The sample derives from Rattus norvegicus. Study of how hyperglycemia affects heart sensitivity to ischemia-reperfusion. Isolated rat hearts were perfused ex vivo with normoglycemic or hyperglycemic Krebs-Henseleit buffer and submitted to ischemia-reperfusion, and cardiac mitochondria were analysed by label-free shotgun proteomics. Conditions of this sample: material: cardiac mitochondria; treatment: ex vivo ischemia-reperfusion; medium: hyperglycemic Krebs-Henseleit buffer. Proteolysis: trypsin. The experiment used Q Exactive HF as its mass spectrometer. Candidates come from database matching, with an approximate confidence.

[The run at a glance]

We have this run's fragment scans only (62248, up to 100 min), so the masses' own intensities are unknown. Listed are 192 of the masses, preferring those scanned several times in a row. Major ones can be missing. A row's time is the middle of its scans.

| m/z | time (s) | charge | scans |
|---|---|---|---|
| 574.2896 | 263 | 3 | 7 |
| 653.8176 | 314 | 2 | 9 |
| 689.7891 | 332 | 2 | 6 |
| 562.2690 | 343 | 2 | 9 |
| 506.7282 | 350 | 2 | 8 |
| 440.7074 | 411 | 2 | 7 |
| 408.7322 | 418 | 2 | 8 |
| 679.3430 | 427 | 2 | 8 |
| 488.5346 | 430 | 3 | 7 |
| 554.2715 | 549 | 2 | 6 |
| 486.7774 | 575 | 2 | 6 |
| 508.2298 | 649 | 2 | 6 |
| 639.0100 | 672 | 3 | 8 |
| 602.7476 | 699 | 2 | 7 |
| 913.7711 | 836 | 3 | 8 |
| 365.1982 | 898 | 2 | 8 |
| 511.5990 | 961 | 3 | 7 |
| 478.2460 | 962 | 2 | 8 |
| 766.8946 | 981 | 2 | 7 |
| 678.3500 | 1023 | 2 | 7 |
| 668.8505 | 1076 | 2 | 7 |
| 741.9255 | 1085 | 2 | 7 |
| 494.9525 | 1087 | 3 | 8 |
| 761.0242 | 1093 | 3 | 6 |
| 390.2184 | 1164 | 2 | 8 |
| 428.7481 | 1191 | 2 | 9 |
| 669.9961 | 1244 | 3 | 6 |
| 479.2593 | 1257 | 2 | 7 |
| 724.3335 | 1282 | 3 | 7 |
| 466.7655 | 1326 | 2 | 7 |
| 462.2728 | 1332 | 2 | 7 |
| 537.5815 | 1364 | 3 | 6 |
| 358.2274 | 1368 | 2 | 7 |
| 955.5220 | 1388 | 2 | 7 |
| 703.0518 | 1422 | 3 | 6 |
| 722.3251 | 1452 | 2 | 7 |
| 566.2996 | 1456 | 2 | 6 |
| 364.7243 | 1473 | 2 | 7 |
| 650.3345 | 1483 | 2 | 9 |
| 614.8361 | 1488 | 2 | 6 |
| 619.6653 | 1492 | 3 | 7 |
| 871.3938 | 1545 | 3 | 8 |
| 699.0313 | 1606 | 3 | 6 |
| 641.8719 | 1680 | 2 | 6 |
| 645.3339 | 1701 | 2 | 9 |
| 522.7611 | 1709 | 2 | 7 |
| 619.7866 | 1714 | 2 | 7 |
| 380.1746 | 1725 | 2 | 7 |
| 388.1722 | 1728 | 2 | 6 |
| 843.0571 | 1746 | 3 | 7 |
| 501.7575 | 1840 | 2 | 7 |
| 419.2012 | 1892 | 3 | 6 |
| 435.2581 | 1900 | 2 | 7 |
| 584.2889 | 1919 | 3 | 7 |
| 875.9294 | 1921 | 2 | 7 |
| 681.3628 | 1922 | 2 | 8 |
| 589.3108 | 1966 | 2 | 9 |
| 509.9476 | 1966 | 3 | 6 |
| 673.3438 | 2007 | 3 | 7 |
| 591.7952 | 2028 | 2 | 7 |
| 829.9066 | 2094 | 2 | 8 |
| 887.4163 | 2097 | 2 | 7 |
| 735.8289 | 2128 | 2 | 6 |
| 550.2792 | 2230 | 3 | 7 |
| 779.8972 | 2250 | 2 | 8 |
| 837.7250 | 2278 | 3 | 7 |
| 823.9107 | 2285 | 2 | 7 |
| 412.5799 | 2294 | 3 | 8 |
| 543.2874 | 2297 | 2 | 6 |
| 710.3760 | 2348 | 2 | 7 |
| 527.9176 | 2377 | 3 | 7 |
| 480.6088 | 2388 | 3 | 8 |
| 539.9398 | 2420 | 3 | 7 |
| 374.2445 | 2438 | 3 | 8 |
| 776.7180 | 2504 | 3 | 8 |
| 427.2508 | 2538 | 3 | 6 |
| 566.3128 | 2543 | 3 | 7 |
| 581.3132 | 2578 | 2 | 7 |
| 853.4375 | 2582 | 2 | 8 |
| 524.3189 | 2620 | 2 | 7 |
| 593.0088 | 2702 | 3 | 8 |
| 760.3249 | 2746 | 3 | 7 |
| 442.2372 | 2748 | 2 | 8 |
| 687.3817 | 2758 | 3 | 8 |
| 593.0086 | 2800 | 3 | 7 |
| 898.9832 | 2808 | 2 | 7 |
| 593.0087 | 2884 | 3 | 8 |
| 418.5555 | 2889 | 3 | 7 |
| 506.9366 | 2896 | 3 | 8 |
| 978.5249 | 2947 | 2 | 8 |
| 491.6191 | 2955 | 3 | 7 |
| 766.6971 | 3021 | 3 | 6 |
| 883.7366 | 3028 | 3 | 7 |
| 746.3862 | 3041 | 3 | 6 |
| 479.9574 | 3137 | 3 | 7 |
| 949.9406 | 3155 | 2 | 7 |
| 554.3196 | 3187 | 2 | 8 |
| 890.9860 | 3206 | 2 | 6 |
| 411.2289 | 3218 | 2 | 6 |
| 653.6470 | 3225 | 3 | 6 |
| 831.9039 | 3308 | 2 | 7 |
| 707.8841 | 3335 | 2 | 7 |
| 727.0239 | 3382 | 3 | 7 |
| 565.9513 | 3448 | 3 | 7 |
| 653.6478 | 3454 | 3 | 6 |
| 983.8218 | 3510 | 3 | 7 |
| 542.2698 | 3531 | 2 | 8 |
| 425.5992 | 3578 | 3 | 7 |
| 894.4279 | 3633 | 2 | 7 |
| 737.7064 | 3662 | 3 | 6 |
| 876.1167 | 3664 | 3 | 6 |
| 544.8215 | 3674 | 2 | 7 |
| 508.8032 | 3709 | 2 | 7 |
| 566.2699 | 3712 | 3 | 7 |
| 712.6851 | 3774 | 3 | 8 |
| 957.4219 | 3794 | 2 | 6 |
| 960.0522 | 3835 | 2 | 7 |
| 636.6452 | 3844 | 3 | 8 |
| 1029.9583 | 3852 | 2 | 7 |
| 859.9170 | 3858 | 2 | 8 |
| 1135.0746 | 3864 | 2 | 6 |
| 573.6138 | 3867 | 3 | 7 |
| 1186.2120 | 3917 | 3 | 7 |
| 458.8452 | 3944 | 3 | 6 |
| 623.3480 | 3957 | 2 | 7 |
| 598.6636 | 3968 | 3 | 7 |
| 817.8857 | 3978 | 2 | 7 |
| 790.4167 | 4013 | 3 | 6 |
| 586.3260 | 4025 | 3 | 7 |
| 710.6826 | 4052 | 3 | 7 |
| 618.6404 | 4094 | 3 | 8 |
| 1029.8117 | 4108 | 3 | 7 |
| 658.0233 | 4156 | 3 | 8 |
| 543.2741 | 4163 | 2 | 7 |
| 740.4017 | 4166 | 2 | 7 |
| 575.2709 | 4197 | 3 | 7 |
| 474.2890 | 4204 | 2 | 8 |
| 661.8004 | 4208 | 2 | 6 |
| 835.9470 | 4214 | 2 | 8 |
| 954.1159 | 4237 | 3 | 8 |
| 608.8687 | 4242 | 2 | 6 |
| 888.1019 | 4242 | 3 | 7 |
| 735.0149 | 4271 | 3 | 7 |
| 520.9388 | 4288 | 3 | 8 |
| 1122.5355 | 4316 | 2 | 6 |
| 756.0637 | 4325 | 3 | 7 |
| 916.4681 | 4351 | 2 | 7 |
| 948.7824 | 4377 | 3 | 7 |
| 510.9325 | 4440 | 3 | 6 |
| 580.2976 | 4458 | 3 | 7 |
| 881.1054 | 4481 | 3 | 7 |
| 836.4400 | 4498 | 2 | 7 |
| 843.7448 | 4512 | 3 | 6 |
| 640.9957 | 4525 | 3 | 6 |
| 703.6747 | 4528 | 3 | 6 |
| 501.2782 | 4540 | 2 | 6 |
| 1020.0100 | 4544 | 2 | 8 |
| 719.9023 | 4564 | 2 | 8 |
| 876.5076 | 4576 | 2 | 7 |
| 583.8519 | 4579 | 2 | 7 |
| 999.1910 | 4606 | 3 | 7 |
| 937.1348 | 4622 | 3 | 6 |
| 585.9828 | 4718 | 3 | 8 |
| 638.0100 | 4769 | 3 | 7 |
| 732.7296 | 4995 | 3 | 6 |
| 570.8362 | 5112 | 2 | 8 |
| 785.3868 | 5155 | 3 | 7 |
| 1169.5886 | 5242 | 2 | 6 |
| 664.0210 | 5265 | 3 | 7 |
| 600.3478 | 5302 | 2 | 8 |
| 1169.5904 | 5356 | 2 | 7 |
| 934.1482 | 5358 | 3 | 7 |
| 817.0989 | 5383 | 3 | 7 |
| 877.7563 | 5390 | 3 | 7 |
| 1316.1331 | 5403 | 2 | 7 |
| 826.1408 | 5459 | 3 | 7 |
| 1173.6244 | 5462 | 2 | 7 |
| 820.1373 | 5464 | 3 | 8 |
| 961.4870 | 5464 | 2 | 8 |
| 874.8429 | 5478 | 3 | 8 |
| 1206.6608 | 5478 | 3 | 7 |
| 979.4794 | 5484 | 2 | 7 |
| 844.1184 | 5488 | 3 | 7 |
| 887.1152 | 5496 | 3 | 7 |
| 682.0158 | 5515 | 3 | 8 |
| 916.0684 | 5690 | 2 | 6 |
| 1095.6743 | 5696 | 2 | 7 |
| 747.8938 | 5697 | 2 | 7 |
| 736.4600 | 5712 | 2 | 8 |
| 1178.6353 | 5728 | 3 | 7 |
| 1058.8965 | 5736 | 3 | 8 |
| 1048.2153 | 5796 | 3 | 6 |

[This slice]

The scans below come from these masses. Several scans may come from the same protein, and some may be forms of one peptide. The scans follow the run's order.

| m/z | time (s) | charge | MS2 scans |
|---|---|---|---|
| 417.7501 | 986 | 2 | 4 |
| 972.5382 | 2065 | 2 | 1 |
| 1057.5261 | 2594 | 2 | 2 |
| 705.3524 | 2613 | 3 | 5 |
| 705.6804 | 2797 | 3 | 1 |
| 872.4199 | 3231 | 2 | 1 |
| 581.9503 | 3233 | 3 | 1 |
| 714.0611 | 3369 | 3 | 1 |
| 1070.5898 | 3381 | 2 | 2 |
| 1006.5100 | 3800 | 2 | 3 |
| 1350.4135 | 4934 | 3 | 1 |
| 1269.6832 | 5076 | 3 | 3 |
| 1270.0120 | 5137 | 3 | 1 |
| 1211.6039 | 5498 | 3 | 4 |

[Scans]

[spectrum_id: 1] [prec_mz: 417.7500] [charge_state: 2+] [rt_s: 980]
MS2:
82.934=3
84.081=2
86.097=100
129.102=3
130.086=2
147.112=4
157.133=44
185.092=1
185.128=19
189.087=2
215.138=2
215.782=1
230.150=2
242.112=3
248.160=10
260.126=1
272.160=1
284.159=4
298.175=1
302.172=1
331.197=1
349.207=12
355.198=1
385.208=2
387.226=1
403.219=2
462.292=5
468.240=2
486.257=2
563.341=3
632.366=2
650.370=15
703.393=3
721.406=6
Labelled peaks:
| m/z | ion |
|---|---|
| 147.11 | y1 |
| 248.16 | y2 |
| 349.21 | y3 |
| 462.29 | y4 |
| 563.34 | y5 |
| 650.37 | y6 |
| 721.41 | y7 |
| 185.13 | b2 |
| 272.16 | b3 |
| 129.10 | y1-18 |
| 130.09 | y1-17 |
| 230.15 | y2-18 |
| 331.20 | y3-18 |
| 703.39 | y7-18 |
| 355.20 | b4-18 |
| 157.13 | a2 |
| 189.09 | int ST |
| 215.14 | int TL |
| 242.11 | int AST-18 |
| 260.13 | int AST |
| 284.16 | int STL-18 |
| 302.17 | int STL |
| 403.22 | int STLT |
| 84.08 | K-17 immonium |
| 86.10 | L/I immonium |
Interpretation: LASTLTTK 99%
From: Cytochrome b-c1 complex subunit 2, mitochondrial (Uqcrc2, P32551)

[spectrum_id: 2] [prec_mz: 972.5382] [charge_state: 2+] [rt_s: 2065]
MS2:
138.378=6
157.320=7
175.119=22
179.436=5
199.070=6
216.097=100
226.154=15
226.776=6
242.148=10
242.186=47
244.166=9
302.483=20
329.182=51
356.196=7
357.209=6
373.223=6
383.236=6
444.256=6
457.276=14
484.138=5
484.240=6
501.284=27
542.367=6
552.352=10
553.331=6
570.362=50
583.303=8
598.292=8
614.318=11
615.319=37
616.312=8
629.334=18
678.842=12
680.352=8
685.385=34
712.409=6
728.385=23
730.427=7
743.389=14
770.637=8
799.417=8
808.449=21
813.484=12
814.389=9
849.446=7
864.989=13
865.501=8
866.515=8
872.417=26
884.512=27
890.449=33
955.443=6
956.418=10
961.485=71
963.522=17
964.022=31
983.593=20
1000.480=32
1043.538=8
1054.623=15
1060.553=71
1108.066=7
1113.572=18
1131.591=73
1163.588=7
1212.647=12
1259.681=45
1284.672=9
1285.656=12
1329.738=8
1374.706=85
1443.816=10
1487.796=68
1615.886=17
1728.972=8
Labelled peaks:
| m/z | ion |
|---|---|
| 175.12 | y1 |
| 501.28 | y4 |
| 615.32 | y5 |
| 743.39 | y6 |
| 890.45 | y7 |
| 961.49 | y8 |
| 1060.55 | y9 |
| 1131.59 | y10 |
| 1259.68 | y11 |
| 1374.71 | y12 |
| 1487.80 | y13 |
| 1615.89 | y14 |
| 808.45 | y14^2+ |
| 1728.97 | y15 |
| 864.99 | y15^2+ |
| 216.10 | b2 |
| 329.18 | b3 |
| 457.28 | b4 |
| 570.36 | b5 |
| 685.39 | b6 |
| 813.48 | b7 |
| 884.51 | b8 |
| 983.59 | b9 |
| 1054.62 | b10 |
| 1329.74 | b12 |
| 598.29 | y5-17 |
| 1043.54 | y9-17 |
| 1113.57 | y10-18 |
| 199.07 | b2-17 |
| 552.35 | b5-18 |
| 553.33 | b5-17 |
| 866.52 | b8-18 |
| 542.37 | a5 |
| 963.52 | precursor-18^2+ |
| 964.02 | precursor-17^2+ |
| 242.15 | int QL |
| 242.19 | int LK |
Interpretation: SQLKIDKAVAFQNPQTR 99%
From: Cytochrome b-c1 complex subunit 2, mitochondrial (Uqcrc2, P32551)

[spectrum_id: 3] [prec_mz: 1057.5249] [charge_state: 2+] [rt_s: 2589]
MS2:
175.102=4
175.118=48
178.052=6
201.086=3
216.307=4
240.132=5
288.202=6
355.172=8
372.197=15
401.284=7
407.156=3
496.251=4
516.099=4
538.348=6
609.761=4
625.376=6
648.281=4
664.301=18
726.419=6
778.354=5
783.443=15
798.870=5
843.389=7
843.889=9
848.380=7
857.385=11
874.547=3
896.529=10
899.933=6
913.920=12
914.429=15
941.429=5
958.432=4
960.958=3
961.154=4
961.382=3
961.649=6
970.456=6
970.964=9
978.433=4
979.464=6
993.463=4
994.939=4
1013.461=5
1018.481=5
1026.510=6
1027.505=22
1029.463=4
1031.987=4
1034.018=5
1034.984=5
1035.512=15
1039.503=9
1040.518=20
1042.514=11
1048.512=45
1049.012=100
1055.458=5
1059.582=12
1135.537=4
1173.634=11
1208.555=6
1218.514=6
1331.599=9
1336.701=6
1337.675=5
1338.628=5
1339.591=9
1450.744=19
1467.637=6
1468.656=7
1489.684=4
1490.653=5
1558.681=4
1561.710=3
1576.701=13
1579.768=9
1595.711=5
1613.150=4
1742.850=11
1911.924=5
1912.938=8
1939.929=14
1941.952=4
Labelled peaks:
| m/z | ion |
|---|---|
| 175.12 | y1 |
| 288.20 | y2 |
| 401.28 | y3 |
| 538.35 | y4 |
| 625.38 | y5 |
| 726.42 | y6 |
| 783.44 | y7 |
| 896.53 | y8 |
| 1059.58 | y9 |
| 1173.63 | y10 |
| 1336.70 | y11 |
| 1450.74 | y12 |
| 1579.77 | y13 |
| 1742.85 | y14 |
| 372.20 | b4 |
| 664.30 | b6 |
| 778.35 | b7 |
| 1055.46 | b9 |
| 1218.51 | b10 |
| 609.76 | b10^2+ |
| 1331.60 | b11 |
| 1489.68 | b13 |
| 1576.70 | b14 |
| 857.39 | b15^2+ |
| 913.92 | b16^2+ |
| 1939.93 | b17 |
| 970.46 | b17^2+ |
| 355.17 | b4-17 |
| 1558.68 | b14-18 |
| 848.38 | b15-18^2+ |
| 1911.92 | a17 |
| 1048.51 | precursor-18^2+ |
| 1049.01 | precursor-17^2+ |
| 407.16 | int YEN |
| 914.43 | b16^2+ 13C |
| 970.96 | b17^2+ 13C |
| 1912.94 | a17 13C |
Interpretation: AGSRYENYNYLGTSHLLR 99%
From: Cytochrome b-c1 complex subunit 2, mitochondrial (Uqcrc2, P32551)

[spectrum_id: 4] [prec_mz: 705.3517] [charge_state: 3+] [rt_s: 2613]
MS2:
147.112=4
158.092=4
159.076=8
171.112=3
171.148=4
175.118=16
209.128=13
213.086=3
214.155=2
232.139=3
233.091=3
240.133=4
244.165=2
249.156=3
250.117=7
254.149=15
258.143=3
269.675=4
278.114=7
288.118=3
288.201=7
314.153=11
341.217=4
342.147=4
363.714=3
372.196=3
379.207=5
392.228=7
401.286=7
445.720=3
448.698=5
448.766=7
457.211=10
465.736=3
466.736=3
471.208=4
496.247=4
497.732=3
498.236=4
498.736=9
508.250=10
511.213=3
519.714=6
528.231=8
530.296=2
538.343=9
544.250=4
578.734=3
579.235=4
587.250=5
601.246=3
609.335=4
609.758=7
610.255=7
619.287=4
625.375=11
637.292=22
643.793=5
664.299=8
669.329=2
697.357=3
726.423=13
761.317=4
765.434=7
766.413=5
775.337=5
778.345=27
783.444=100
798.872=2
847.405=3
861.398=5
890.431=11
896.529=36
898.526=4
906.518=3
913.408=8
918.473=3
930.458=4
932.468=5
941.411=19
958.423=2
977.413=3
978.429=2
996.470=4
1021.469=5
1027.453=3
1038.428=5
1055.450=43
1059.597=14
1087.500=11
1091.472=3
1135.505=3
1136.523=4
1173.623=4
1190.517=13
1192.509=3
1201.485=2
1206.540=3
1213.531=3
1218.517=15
Same neutral mass as scan 3, at another charge and at about the same time. The peaks in common include that scan's y3, y4, y5, y6, y7, y8, y9 and y10.
Labelled peaks:
| m/z | ion |
|---|---|
| 175.12 | y1 |
| 288.20 | y2 |
| 401.29 | y3 |
| 538.34 | y4 |
| 269.68 | y4^2+ |
| 625.38 | y5 |
| 726.42 | y6 |
| 363.71 | y6^2+ |
| 783.44 | y7 |
| 392.23 | y7^2+ |
| 896.53 | y8 |
| 448.77 | y8^2+ |
| 1059.60 | y9 |
| 530.30 | y9^2+ |
| 1173.62 | y10 |
| 372.20 | b4 |
| 664.30 | b6 |
| 778.35 | b7 |
| 941.41 | b8 |
| 471.21 | b8^2+ |
| 1055.45 | b9 |
| 528.23 | b9^2+ |
| 1218.52 | b10 |
| 609.76 | b10^2+ |
| 158.09 | y1-17 |
| 765.43 | y7-18 |
| 766.41 | y7-17 |
| 761.32 | b7-17 |
| 1038.43 | b9-17 |
| 519.71 | b9-17^2+ |
| 1201.49 | b10-17 |
| 601.25 | b10-17^2+ |
| 913.41 | a8 |
| 1027.45 | a9 |
| 1190.52 | a10 |
| 159.08 | int GT |
| 171.11 | int LG |
| 250.12 | int NY-28 |
| 278.11 | int NY |
| 610.26 | b10^2+ 13C |
Interpretation: AGSRYENYNYLGTSHLLR 99%
From: Cytochrome b-c1 complex subunit 2, mitochondrial (Uqcrc2, P32551)

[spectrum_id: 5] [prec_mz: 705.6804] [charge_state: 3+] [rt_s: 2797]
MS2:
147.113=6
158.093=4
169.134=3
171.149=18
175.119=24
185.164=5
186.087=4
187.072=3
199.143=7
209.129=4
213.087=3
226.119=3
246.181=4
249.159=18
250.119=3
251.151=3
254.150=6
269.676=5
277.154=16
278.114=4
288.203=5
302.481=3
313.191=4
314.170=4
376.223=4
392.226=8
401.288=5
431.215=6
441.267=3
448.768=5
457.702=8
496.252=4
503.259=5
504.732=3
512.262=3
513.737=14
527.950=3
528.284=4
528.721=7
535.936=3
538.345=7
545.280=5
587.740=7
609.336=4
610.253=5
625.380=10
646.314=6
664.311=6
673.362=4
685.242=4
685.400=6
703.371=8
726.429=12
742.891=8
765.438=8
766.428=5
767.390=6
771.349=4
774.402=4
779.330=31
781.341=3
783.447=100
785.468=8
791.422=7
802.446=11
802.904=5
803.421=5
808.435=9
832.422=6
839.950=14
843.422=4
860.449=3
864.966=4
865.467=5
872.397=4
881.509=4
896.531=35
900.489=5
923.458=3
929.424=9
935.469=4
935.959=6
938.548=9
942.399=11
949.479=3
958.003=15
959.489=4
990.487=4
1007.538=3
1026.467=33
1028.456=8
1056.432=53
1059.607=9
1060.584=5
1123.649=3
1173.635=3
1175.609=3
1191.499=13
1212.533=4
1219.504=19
Against scan 3, this peptide measures about 0.98 Da heavier. The peaks in common include scan 3's y2, y3, y4, y5, y6, y7, y8 and y10. Shifted by that mass, divided by the ion's charge: scan 3's b7 to 779.33, b9 to 1056.43, b10 to 1219.50, b10^2+ to 610.25.
Labelled peaks:
| m/z | ion |
|---|---|
| 175.12 | y1 |
| 288.20 | y2 |
| 401.29 | y3 |
| 538.35 | y4 |
| 269.68 | y4^2+ |
| 625.38 | y5 |
| 313.19 | y5^2+ |
| 726.43 | y6 |
| 783.45 | y7 |
| 392.23 | y7^2+ |
| 896.53 | y8 |
| 448.77 | y8^2+ |
| 1059.61 | y9 |
| 1173.64 | y10 |
| 664.31 | b6 |
| 779.33 | b7 |
| 942.40 | b8 |
| 1056.43 | b9 |
| 528.72 | b9^2+ |
| 1219.50 | b10 |
| 610.25 | b10^2+ |
| 158.09 | y1-17 |
| 765.44 | y7-18 |
| 766.43 | y7-17 |
| 1191.50 | a10 |
| 249.16 | int YL-28 |
| 250.12 | int YN-28 |
| 251.15 | int HL |
| 277.15 | int YL |
| 278.11 | int YN |
Interpretation: AGSRYEN[+0.9840]YNYLGTSHLLR 98%
From: Cytochrome b-c1 complex subunit 2, mitochondrial (Uqcrc2, P32551)

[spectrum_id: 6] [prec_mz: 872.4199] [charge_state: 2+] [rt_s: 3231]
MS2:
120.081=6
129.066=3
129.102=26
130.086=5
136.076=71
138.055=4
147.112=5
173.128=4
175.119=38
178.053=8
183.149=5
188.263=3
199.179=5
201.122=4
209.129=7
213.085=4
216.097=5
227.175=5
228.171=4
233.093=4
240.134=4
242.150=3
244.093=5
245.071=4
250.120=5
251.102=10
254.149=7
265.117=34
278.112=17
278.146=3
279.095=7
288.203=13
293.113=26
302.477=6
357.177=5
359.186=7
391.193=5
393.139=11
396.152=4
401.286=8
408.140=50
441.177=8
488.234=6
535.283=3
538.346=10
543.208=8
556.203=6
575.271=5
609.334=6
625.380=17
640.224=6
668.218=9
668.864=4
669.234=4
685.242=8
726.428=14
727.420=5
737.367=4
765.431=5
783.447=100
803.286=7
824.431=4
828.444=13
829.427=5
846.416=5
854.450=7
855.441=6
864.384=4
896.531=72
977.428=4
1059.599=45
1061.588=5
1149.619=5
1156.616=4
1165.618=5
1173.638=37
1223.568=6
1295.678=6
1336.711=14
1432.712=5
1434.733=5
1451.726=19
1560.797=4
Relative to scan 5, this peptide measures about 371.19 Da lighter. Shared peaks include scan 5's y3, y4, y5, y6, y7, y8, y9 and y10. Moved by the same mass: that scan's b6 to 293.11 (b2 here), b7 to 408.14 (b3 here), b9 to 685.24 (b5 here).
Labelled peaks:
| m/z | ion |
|---|---|
| 175.12 | y1 |
| 288.20 | y2 |
| 401.29 | y3 |
| 538.35 | y4 |
| 625.38 | y5 |
| 726.43 | y6 |
| 783.45 | y7 |
| 896.53 | y8 |
| 1059.60 | y9 |
| 1173.64 | y10 |
| 1336.71 | y11 |
| 1451.73 | y12 |
| 293.11 | b2 |
| 408.14 | b3 |
| 685.24 | b5 |
| 765.43 | y7-18 |
| 1156.62 | y10-17 |
| 668.22 | b5-17 |
| 265.12 | a2 |
| 199.18 | int LL-28 |
| 227.18 | int LL |
| 250.12 | int YN-28 |
| 251.10 | int N[+0.9840]Y-28 |
| 278.11 | int YN |
| 279.10 | int N[+0.9840]Y |
| 393.14 | int N[+0.9840]YN |
| 441.18 | int YNY |
| 556.20 | int N[+0.9840]YNY |
| 136.08 | Y immonium |
Interpretation: YEN[+0.9840]YNYLGTSHLLR 99%
From: Cytochrome b-c1 complex subunit 2, mitochondrial (Uqcrc2, P32551)

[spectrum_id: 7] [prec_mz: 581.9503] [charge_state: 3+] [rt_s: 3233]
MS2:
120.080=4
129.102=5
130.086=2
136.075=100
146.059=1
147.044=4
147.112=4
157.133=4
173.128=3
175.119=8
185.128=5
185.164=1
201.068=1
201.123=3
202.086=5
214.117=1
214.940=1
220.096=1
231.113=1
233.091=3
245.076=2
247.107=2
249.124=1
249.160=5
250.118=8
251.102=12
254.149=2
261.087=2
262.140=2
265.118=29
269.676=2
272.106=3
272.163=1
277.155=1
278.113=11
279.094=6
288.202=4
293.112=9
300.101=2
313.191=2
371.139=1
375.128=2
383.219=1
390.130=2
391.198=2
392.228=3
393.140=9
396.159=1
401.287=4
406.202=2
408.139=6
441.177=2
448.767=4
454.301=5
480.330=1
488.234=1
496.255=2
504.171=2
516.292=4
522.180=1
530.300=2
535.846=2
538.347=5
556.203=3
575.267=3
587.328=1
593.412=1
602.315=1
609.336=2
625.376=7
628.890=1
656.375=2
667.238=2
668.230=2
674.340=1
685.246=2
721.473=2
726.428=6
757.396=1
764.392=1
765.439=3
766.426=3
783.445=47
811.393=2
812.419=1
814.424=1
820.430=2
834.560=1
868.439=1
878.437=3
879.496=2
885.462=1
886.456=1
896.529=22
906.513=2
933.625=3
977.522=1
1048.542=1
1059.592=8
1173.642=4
Same neutral mass as scan 6, in a different charge state and at about the same time. The peaks in common include scan 6's y3, y4, y5, y6, y7, y8, y9 and y10.
Labelled peaks:
| m/z | ion |
|---|---|
| 175.12 | y1 |
| 288.20 | y2 |
| 401.29 | y3 |
| 538.35 | y4 |
| 269.68 | y4^2+ |
| 625.38 | y5 |
| 313.19 | y5^2+ |
| 726.43 | y6 |
| 783.45 | y7 |
| 392.23 | y7^2+ |
| 896.53 | y8 |
| 448.77 | y8^2+ |
| 1059.59 | y9 |
| 530.30 | y9^2+ |
| 1173.64 | y10 |
| 293.11 | b2 |
| 408.14 | b3 |
| 685.25 | b5 |
| 765.44 | y7-18 |
| 766.43 | y7-17 |
| 383.22 | y7-18^2+ |
| 879.50 | y8-17 |
| 390.13 | b3-18 |
| 667.24 | b5-18 |
| 265.12 | a2 |
| 245.08 | int EN[+0.9840] |
| 249.16 | int YL-28 |
| 250.12 | int YN-28 |
| 277.16 | int YL |
| 278.11 | int YN |
| 391.20 | int NYL |
| 393.14 | int N[+0.9840]YN |
| 441.18 | int YNY |
| 522.18 | int EN[+0.9840]YN |
| 556.20 | int N[+0.9840]YNY |
| 136.08 | Y immonium |
Interpretation: YEN[+0.9840]YNYLGTSHLLR 99%
From: Cytochrome b-c1 complex subunit 2, mitochondrial (Uqcrc2, P32551)

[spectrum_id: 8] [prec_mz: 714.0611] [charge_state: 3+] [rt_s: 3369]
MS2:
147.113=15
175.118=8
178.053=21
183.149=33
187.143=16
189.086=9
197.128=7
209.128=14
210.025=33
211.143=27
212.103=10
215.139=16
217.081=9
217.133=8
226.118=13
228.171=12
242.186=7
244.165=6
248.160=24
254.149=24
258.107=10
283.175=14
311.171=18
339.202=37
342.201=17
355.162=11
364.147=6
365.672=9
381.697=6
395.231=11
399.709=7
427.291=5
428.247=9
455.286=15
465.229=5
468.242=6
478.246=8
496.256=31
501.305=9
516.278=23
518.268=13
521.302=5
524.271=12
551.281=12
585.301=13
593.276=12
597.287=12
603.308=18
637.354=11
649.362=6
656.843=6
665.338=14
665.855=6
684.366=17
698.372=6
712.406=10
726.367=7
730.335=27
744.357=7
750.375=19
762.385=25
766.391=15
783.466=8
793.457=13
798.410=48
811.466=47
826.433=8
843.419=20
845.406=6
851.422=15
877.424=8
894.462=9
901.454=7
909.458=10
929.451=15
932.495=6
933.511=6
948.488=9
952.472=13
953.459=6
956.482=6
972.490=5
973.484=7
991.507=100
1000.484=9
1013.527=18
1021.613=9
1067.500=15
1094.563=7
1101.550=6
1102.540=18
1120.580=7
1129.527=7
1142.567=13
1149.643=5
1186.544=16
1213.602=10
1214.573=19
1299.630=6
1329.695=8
Labelled peaks:
| m/z | ion |
|---|---|
| 147.11 | y1 |
| 248.16 | y2 |
| 395.23 | y3 |
| 524.27 | y4 |
| 637.35 | y5 |
| 766.39 | y6 |
| 894.46 | y7 |
| 991.51 | y8 |
| 496.26 | y8^2+ |
| 1329.70 | y11 |
| 242.19 | b2 |
| 501.31 | b5 |
| 712.41 | b8 |
| 811.47 | b9 |
| 1021.61 | b11 |
| 1149.64 | b12 |
| 877.42 | y7-17 |
| 973.48 | y8-18 |
| 1101.55 | y9-18 |
| 1102.54 | y9-17 |
| 551.28 | y9-18^2+ |
| 656.84 | y11-17^2+ |
| 793.46 | b9-18 |
| 783.47 | a9 |
| 212.10 | int PGG |
| 226.12 | int APG |
| 254.15 | int GVP |
| 311.17 | int PGGV |
| 339.20 | int PLQ |
| 355.16 | int PQE |
| 468.24 | int PQEL |
| 597.29 | int PQELE |
| 744.36 | int PQELEF |
Interpretation: LKTSAPGGVPLQPQELEFTK 99%
From: Cytochrome b-c1 complex subunit 2, mitochondrial (Uqcrc2, P32551)

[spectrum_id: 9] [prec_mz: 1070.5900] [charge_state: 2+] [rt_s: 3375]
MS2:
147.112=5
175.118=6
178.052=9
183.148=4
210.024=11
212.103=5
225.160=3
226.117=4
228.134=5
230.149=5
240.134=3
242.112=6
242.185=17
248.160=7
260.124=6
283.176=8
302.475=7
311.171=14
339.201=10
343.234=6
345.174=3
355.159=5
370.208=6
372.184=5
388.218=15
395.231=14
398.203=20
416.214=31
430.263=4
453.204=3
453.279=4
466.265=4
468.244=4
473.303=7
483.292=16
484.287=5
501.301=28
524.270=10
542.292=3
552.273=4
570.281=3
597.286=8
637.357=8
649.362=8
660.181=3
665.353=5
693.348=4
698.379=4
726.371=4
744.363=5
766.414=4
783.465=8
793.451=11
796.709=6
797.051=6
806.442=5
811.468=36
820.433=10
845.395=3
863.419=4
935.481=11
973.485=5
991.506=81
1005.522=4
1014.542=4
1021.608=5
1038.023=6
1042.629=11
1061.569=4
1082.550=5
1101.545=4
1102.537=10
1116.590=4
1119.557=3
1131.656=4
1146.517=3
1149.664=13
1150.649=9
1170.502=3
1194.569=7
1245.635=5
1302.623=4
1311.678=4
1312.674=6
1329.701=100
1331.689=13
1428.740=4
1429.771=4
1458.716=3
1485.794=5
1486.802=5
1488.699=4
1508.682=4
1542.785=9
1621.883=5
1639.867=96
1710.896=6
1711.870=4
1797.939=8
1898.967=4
The same neutral mass as scan 8, at another charge and at about the same time. The peaks in common include that scan's b12, y1, y2, y3, y4, y5, y8 and y11.
Labelled peaks:
| m/z | ion |
|---|---|
| 147.11 | y1 |
| 248.16 | y2 |
| 395.23 | y3 |
| 524.27 | y4 |
| 637.36 | y5 |
| 991.51 | y8 |
| 1119.56 | y9 |
| 1329.70 | y11 |
| 665.35 | y11^2+ |
| 1485.79 | y13 |
| 1639.87 | y15 |
| 820.43 | y15^2+ |
| 1710.90 | y16 |
| 1797.94 | y17 |
| 1898.97 | y18 |
| 242.19 | b2 |
| 343.23 | b3 |
| 430.26 | b4 |
| 501.30 | b5 |
| 811.47 | b9 |
| 1021.61 | b11 |
| 1149.66 | b12 |
| 230.15 | y2-18 |
| 973.49 | y8-18 |
| 1101.55 | y9-18 |
| 1102.54 | y9-17 |
| 1311.68 | y11-18 |
| 1312.67 | y11-17 |
| 1005.52 | y19-17^2+ |
| 225.16 | b2-17 |
| 483.29 | b5-18 |
| 793.45 | b9-18 |
| 1131.66 | b12-18 |
| 1486.80 | b15-17 |
| 473.30 | a5 |
| 783.47 | a9 |
| 1061.57 | precursor-18^2+ |
| 212.10 | int PGG |
| 226.12 | int QP |
| 242.11 | int TSA-18 |
| 260.12 | int TSA |
| 311.17 | int PGGV |
| 339.20 | int PLQ |
| 355.16 | int PQE |
| 388.22 | int KTSA |
| 468.24 | int PQEL |
| 597.29 | int PQELE |
Interpretation: LKTSAPGGVPLQPQELEFTK 99%
From: Cytochrome b-c1 complex subunit 2, mitochondrial (Uqcrc2, P32551)

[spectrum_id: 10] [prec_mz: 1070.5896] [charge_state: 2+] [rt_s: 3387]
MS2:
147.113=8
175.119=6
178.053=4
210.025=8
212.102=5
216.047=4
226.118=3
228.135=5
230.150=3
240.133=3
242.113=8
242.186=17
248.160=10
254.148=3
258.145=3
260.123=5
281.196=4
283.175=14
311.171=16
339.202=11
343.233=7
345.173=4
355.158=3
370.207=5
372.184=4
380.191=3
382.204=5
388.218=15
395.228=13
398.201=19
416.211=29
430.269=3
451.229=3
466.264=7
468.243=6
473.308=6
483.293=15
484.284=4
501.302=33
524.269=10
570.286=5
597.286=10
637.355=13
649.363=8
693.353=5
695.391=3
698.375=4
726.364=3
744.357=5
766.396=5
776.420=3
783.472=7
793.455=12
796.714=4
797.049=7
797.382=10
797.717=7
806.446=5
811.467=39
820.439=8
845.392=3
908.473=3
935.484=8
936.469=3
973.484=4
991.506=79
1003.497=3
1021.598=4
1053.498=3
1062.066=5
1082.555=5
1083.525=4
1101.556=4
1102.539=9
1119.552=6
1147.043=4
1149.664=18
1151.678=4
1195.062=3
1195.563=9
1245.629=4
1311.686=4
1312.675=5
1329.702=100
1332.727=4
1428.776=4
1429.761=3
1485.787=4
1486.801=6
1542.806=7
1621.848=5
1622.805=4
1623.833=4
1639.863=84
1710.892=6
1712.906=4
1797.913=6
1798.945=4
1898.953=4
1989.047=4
Same precursor as scan 9 and at about the same time. Shared peaks include scan 9's y9, y11, y13, y15, y15^2+, y16, y17 and y18.
Labelled peaks:
| m/z | ion |
|---|---|
| 147.11 | y1 |
| 248.16 | y2 |
| 395.23 | y3 |
| 524.27 | y4 |
| 637.36 | y5 |
| 766.40 | y6 |
| 991.51 | y8 |
| 1119.55 | y9 |
| 1329.70 | y11 |
| 1428.78 | y12 |
| 1485.79 | y13 |
| 1542.81 | y14 |
| 1639.86 | y15 |
| 820.44 | y15^2+ |
| 1710.89 | y16 |
| 1797.91 | y17 |
| 1898.95 | y18 |
| 242.19 | b2 |
| 343.23 | b3 |
| 430.27 | b4 |
| 501.30 | b5 |
| 811.47 | b9 |
| 1021.60 | b11 |
| 1149.66 | b12 |
| 230.15 | y2-18 |
| 973.48 | y8-18 |
| 1101.56 | y9-18 |
| 1102.54 | y9-17 |
| 1311.69 | y11-18 |
| 1312.68 | y11-17 |
| 1621.85 | y15-18 |
| 483.29 | b5-18 |
| 793.46 | b9-18 |
| 1486.80 | b15-17 |
| 473.31 | a5 |
| 783.47 | a9 |
| 1062.07 | precursor-17^2+ |
| 212.10 | int PGG |
| 226.12 | int QP |
| 242.11 | int TSA-18 |
| 254.15 | int GVP |
| 260.12 | int TSA |
| 311.17 | int PGGV |
| 339.20 | int PLQ |
| 355.16 | int PQE |
| 388.22 | int KTSA |
| 468.24 | int PQEL |
| 597.29 | int PQELE |
| 693.35 | int PLQPQE |
| 744.36 | int PQELEF |
Interpretation: LKTSAPGGVPLQPQELEFTK 99%
From: Cytochrome b-c1 complex subunit 2, mitochondrial (Uqcrc2, P32551)

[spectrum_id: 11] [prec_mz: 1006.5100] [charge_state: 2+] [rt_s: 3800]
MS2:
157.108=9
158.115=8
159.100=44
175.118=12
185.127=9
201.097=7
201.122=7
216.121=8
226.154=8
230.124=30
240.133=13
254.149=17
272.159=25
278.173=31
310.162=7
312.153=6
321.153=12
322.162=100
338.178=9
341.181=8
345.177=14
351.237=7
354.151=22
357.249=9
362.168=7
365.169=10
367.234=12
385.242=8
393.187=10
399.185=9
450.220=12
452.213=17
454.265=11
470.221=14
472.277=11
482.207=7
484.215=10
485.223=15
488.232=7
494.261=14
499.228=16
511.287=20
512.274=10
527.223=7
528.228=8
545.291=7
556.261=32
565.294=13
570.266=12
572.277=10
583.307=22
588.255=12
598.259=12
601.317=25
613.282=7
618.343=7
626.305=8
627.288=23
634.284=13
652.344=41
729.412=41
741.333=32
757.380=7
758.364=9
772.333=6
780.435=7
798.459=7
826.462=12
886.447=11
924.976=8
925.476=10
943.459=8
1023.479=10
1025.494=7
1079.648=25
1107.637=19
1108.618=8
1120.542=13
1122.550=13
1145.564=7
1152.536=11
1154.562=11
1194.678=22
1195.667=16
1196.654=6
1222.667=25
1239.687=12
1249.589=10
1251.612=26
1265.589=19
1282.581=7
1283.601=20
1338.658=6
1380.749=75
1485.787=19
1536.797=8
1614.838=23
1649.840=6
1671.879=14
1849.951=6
Labelled peaks: nothing assigned
Interpretation: no peptide assigned

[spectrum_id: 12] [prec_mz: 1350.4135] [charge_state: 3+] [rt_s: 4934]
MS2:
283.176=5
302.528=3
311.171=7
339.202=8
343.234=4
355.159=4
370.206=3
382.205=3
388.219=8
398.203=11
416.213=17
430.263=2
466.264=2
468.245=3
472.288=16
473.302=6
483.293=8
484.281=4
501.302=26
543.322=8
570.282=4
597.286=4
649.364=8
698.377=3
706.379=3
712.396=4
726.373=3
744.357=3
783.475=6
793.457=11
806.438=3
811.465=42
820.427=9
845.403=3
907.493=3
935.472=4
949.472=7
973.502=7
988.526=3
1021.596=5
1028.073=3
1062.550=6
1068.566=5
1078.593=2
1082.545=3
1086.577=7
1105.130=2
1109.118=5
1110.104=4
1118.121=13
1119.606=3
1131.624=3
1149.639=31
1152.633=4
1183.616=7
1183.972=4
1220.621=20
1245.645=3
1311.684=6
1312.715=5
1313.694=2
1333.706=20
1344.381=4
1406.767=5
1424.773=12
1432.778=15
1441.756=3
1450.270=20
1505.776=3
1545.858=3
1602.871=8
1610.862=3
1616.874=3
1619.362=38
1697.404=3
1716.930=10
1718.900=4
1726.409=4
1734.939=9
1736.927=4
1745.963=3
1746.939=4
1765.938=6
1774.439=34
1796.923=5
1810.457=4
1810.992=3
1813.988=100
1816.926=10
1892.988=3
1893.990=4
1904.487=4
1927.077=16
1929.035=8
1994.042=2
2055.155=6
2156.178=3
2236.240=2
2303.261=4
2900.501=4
Labelled peaks:
| m/z | ion |
|---|---|
| 472.29 | y4 |
| 543.32 | y5 |
| 706.38 | y6 |
| 820.43 | y7 |
| 949.47 | y8 |
| 1062.55 | y9 |
| 1220.62 | y11 |
| 1333.71 | y12 |
| 1432.78 | y13 |
| 1545.86 | y14 |
| 1602.87 | y15 |
| 1716.93 | y16 |
| 1813.99 | y17 |
| 907.49 | y17^2+ |
| 1927.08 | y18 |
| 2055.16 | y19 |
| 1028.07 | y19^2+ |
| 2156.18 | y20 |
| 1078.59 | y20^2+ |
| 2303.26 | y21 |
| 1450.27 | y26^2+ |
| 1619.36 | y29^2+ |
| 1697.40 | y31^2+ |
| 1774.44 | y33^2+ |
| 343.23 | b3 |
| 430.26 | b4 |
| 501.30 | b5 |
| 712.40 | b8 |
| 811.47 | b9 |
| 1021.60 | b11 |
| 1616.87 | b16 |
| 1745.96 | b17 |
| 1892.99 | b18 |
| 1994.04 | b19 |
| 1118.12 | b21^2+ |
| 1796.92 | y17-17 |
| 1441.76 | y26-17^2+ |
| 1505.78 | y27-17^2+ |
| 1610.86 | y29-17^2+ |
| 1765.94 | y33-17^2+ |
| 483.29 | b5-18 |
| 484.28 | b5-17 |
| 793.46 | b9-18 |
| 988.53 | b19-18^2+ |
| 1109.12 | b21-18^2+ |
| 1929.04 | b37-17^2+ |
| 473.30 | a5 |
| 1344.38 | precursor-17^3+ |
| 311.17 | int PGGV |
| 339.20 | int PLQ |
| 355.16 | int PQE |
| 382.21 | int LPNG |
| 388.22 | int KTSA |
| 468.25 | int PQEL |
| 597.29 | int PQELE |
| 744.36 | int PQELEF |
| 1893.99 | b18 13C |
Interpretation: LKTSAPGGVPLQPQELEFTKLPNGLVIASLENYAPLSR at M+1 99%
From: Cytochrome b-c1 complex subunit 2, mitochondrial (Uqcrc2, P32551)

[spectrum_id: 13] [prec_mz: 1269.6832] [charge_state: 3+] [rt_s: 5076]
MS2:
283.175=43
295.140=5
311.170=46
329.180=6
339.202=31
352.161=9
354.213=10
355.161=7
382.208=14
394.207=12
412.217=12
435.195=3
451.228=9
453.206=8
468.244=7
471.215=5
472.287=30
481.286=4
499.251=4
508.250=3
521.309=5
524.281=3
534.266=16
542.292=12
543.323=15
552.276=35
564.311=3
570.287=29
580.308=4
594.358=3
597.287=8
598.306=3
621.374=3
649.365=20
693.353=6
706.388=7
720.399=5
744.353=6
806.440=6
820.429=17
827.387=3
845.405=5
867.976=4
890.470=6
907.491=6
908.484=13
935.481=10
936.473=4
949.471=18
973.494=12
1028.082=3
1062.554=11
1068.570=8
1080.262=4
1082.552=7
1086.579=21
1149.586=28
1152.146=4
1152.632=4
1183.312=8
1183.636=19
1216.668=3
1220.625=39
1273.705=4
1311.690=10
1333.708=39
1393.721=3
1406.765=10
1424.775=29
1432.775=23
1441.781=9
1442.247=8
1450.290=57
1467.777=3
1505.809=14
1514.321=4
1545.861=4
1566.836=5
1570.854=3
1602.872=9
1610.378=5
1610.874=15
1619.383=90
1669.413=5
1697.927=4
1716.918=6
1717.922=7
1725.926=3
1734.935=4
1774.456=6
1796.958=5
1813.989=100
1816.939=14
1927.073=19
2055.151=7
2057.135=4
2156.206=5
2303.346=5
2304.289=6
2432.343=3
Labelled peaks:
| m/z | ion |
|---|---|
| 472.29 | y4 |
| 543.32 | y5 |
| 706.39 | y6 |
| 820.43 | y7 |
| 949.47 | y8 |
| 1062.55 | y9 |
| 1149.59 | y10 |
| 1220.63 | y11 |
| 1333.71 | y12 |
| 1432.78 | y13 |
| 1545.86 | y14 |
| 1602.87 | y15 |
| 1716.92 | y16 |
| 1813.99 | y17 |
| 907.49 | y17^2+ |
| 1927.07 | y18 |
| 2055.15 | y19 |
| 1028.08 | y19^2+ |
| 2156.21 | y20 |
| 1152.15 | y21^2+ |
| 1216.67 | y22^2+ |
| 1450.29 | y26^2+ |
| 1514.32 | y27^2+ |
| 1570.85 | y28^2+ |
| 1619.38 | y29^2+ |
| 1725.93 | y32^2+ |
| 1774.46 | y33^2+ |
| 1183.31 | y33^3+ |
| 471.22 | b6 |
| 570.29 | b7 |
| 908.48 | b10 |
| 1816.94 | b35^2+ |
| 1796.96 | y17-17 |
| 1441.78 | y26-17^2+ |
| 1505.81 | y27-17^2+ |
| 1610.38 | y29-18^2+ |
| 1610.87 | y29-17^2+ |
| 453.21 | b6-18 |
| 552.28 | b7-18 |
| 890.47 | b10-18 |
| 542.29 | a7 |
| 311.17 | int PGGV |
| 339.20 | int PLQ |
| 355.16 | int PQE |
| 382.21 | int LPNG |
| 468.24 | int PQEL |
| 521.31 | int PGGVPL |
| 564.31 | int PLQPQ |
| 594.36 | int PNGLVI |
| 597.29 | int PQELE |
| 693.35 | int PLQPQE |
| 744.35 | int PQELEF |
| 1183.64 | y33^3+ 13C |
| 1717.92 | y16 13C |
Interpretation: TSAPGGVPLQPQELEFTKLPNGLVIASLENYAPLSR 99%
From: Cytochrome b-c1 complex subunit 2, mitochondrial (Uqcrc2, P32551)

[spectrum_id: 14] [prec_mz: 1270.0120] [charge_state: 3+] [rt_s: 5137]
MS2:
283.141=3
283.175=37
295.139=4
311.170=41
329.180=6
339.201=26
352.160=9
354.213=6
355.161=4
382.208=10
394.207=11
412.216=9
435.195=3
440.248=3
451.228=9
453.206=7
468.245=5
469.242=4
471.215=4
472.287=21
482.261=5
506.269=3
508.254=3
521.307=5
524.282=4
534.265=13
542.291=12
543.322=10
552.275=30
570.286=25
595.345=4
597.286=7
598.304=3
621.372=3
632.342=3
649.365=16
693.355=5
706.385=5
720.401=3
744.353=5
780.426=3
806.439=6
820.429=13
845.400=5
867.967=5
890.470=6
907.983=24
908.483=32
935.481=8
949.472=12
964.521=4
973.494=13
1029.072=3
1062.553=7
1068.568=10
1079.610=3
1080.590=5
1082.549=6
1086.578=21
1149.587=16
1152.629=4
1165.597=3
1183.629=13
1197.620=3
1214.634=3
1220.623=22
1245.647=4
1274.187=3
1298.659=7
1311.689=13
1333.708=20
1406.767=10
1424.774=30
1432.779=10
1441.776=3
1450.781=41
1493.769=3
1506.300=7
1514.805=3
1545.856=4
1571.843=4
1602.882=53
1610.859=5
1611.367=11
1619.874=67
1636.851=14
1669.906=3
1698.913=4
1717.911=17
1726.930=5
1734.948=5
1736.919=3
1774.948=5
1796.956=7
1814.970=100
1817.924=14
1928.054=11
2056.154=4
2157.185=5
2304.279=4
Against scan 13, this peptide measures about 0.99 Da heavier. Shared peaks include scan 13's y8, y9, y10, y11, y12, y13, y14 and y15. Shifted by that mass, divided by the ion's charge: scan 13's y16 to 1717.91, y17 to 1814.97, y17^2+ to 907.98, y18 to 1928.05, y19 to 2056.15.
Labelled peaks:
| m/z | ion |
|---|---|
| 472.29 | y4 |
| 543.32 | y5 |
| 706.39 | y6 |
| 820.43 | y7 |
| 949.47 | y8 |
| 1062.55 | y9 |
| 1149.59 | y10 |
| 1220.62 | y11 |
| 1333.71 | y12 |
| 1432.78 | y13 |
| 1545.86 | y14 |
| 1602.88 | y15 |
| 1717.91 | y16 |
| 1814.97 | y17 |
| 907.98 | y17^2+ |
| 1928.05 | y18 |
| 964.52 | y18^2+ |
| 2056.15 | y19 |
| 2157.19 | y20 |
| 2304.28 | y21 |
| 1152.63 | y21^2+ |
| 1450.78 | y26^2+ |
| 1514.81 | y27^2+ |
| 1619.87 | y29^2+ |
| 1774.95 | y33^2+ |
| 1183.63 | y33^3+ |
| 471.22 | b6 |
| 570.29 | b7 |
| 780.43 | b9 |
| 908.48 | b10 |
| 1796.96 | y17-18 |
| 1441.78 | y26-18^2+ |
| 1506.30 | y27-17^2+ |
| 1610.86 | y29-18^2+ |
| 1611.37 | y29-17^2+ |
| 453.21 | b6-18 |
| 552.28 | b7-18 |
| 890.47 | b10-18 |
| 542.29 | a7 |
| 283.14 | int APGG |
| 311.17 | int PGGV |
| 339.20 | int PLQ |
| 355.16 | int PQE |
| 468.25 | int PQEL |
| 482.26 | int PN[+0.9840]GLV |
| 521.31 | int PGGVPL |
| 595.35 | int PN[+0.9840]GLVI |
| 597.29 | int PQELE |
| 693.36 | int PLQPQE |
| 744.35 | int PQELEF |
Interpretation: TSAPGGVPLQPQELEFTKLPN[+0.9840]GLVIASLENYAPLSR 99%
From: Cytochrome b-c1 complex subunit 2, mitochondrial (Uqcrc2, P32551)

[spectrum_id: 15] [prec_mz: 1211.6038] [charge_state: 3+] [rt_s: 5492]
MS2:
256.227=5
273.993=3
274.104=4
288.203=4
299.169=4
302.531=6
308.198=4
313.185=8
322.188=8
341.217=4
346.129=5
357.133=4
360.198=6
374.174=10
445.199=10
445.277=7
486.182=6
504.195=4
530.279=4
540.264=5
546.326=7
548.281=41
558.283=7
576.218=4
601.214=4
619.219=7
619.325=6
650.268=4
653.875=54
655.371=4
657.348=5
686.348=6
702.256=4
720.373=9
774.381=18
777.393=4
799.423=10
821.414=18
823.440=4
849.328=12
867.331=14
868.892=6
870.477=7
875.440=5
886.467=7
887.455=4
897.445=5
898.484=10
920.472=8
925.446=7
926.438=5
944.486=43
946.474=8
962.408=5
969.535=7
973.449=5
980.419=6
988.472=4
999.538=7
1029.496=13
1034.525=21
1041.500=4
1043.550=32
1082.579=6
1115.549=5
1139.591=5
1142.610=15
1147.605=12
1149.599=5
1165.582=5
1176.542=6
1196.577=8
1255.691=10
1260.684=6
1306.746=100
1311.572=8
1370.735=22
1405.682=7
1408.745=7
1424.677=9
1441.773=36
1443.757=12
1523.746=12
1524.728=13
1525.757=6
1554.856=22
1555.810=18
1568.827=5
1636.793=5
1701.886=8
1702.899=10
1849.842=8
Labelled peaks:
| m/z | ion |
|---|---|
| 322.19 | y2 |
| 548.28 | y4 |
| 619.33 | y5 |
| 720.37 | y6 |
| 821.41 | y7 |
| 920.47 | y8 |
| 1034.53 | y9 |
| 1147.61 | y10 |
| 1260.68 | y11 |
| 868.89 | b15^2+ |
| 1849.84 | b16 |
| 925.45 | b16^2+ |
| 530.28 | y4-18 |
| 973.45 | b17-17^2+ |
| 1176.54 | b20-18^2+ |
Interpretation: ENMAYTVEGIRDDIEILMEFLLNVTTAPEFR at M+3 90%
From: Cytochrome b-c1 complex subunit 2, mitochondrial (Uqcrc2, P32551)

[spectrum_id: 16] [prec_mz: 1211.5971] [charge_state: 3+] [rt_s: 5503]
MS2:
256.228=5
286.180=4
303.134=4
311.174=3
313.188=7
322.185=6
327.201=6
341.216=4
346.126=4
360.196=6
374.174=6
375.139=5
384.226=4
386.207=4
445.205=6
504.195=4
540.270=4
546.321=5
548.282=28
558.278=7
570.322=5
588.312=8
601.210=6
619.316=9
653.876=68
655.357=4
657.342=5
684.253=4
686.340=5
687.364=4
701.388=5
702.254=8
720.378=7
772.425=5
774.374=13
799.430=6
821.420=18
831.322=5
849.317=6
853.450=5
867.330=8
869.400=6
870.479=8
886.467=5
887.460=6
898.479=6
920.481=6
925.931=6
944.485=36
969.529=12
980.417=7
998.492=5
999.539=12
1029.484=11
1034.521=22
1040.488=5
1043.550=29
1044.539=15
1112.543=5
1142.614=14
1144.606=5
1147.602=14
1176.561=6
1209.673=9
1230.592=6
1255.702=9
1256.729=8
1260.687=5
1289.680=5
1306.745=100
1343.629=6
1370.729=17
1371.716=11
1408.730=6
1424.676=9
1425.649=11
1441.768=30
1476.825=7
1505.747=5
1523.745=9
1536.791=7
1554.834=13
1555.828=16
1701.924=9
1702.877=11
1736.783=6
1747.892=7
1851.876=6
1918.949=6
Labelled peaks:
| m/z | ion |
|---|---|
| 322.19 | y2 |
| 548.28 | y4 |
| 619.32 | y5 |
| 720.38 | y6 |
| 821.42 | y7 |
| 920.48 | y8 |
| 1034.52 | y9 |
| 1147.60 | y10 |
| 1260.69 | y11 |
| 1536.79 | y13 |
| 869.40 | b15^2+ |
| 925.93 | b16^2+ |
Interpretation: EN[+0.9840]MAYTVEGIRDDIEILMEFLLNVTTAPEFR at M+2 45% / ENMAYTVEGIRDDIEILMEFLLNVTTAPEFR at M+3 45%
The 1 Da shift has two readings: isotope or deamidation.
From: Cytochrome b-c1 complex subunit 2, mitochondrial (Uqcrc2, P32551)

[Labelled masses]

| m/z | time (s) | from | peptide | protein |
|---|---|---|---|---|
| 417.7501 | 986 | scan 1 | LASTLTTK | Uqcrc2 |
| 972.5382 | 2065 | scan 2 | SQLKIDKAVAFQNPQTR | Uqcrc2 |
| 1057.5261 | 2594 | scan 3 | AGSRYENYNYLGTSHLLR | Uqcrc2 |
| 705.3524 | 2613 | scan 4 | AGSRYENYNYLGTSHLLR | Uqcrc2 |
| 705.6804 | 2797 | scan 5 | AGSRYEN[+0.9840]YNYLGTSHLLR | Uqcrc2 |
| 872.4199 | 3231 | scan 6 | YEN[+0.9840]YNYLGTSHLLR | Uqcrc2 |
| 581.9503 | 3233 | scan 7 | YEN[+0.9840]YNYLGTSHLLR | Uqcrc2 |
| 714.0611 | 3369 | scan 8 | LKTSAPGGVPLQPQELEFTK | Uqcrc2 |
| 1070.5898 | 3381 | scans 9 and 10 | LKTSAPGGVPLQPQELEFTK | Uqcrc2 |
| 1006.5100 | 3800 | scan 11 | unknown | - |
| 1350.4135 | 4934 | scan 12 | LKTSAPGGVPLQPQELEFTKLPNGLVIASLENYAPLSR at M+1 | Uqcrc2 |
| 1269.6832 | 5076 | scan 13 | TSAPGGVPLQPQELEFTKLPNGLVIASLENYAPLSR | Uqcrc2 |
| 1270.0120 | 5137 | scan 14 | TSAPGGVPLQPQELEFTKLPN[+0.9840]GLVIASLENYAPLSR | Uqcrc2 |
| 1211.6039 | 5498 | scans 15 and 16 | ENMAYTVEGIRDDIEILMEFLLNVTTAPEFR at M+3 | Uqcrc2 |

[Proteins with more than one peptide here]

- Scans 1, 2, 3, 4, 5, 6, 7, 8, 9, 10, 12, 13, 14, 15 and 16: 8 peptides of Cytochrome b-c1 complex subunit 2, mitochondrial (Uqcrc2, P32551). These scans cover residues 22-59, 66-91, 116-146 and 155-171 of its 452 residues.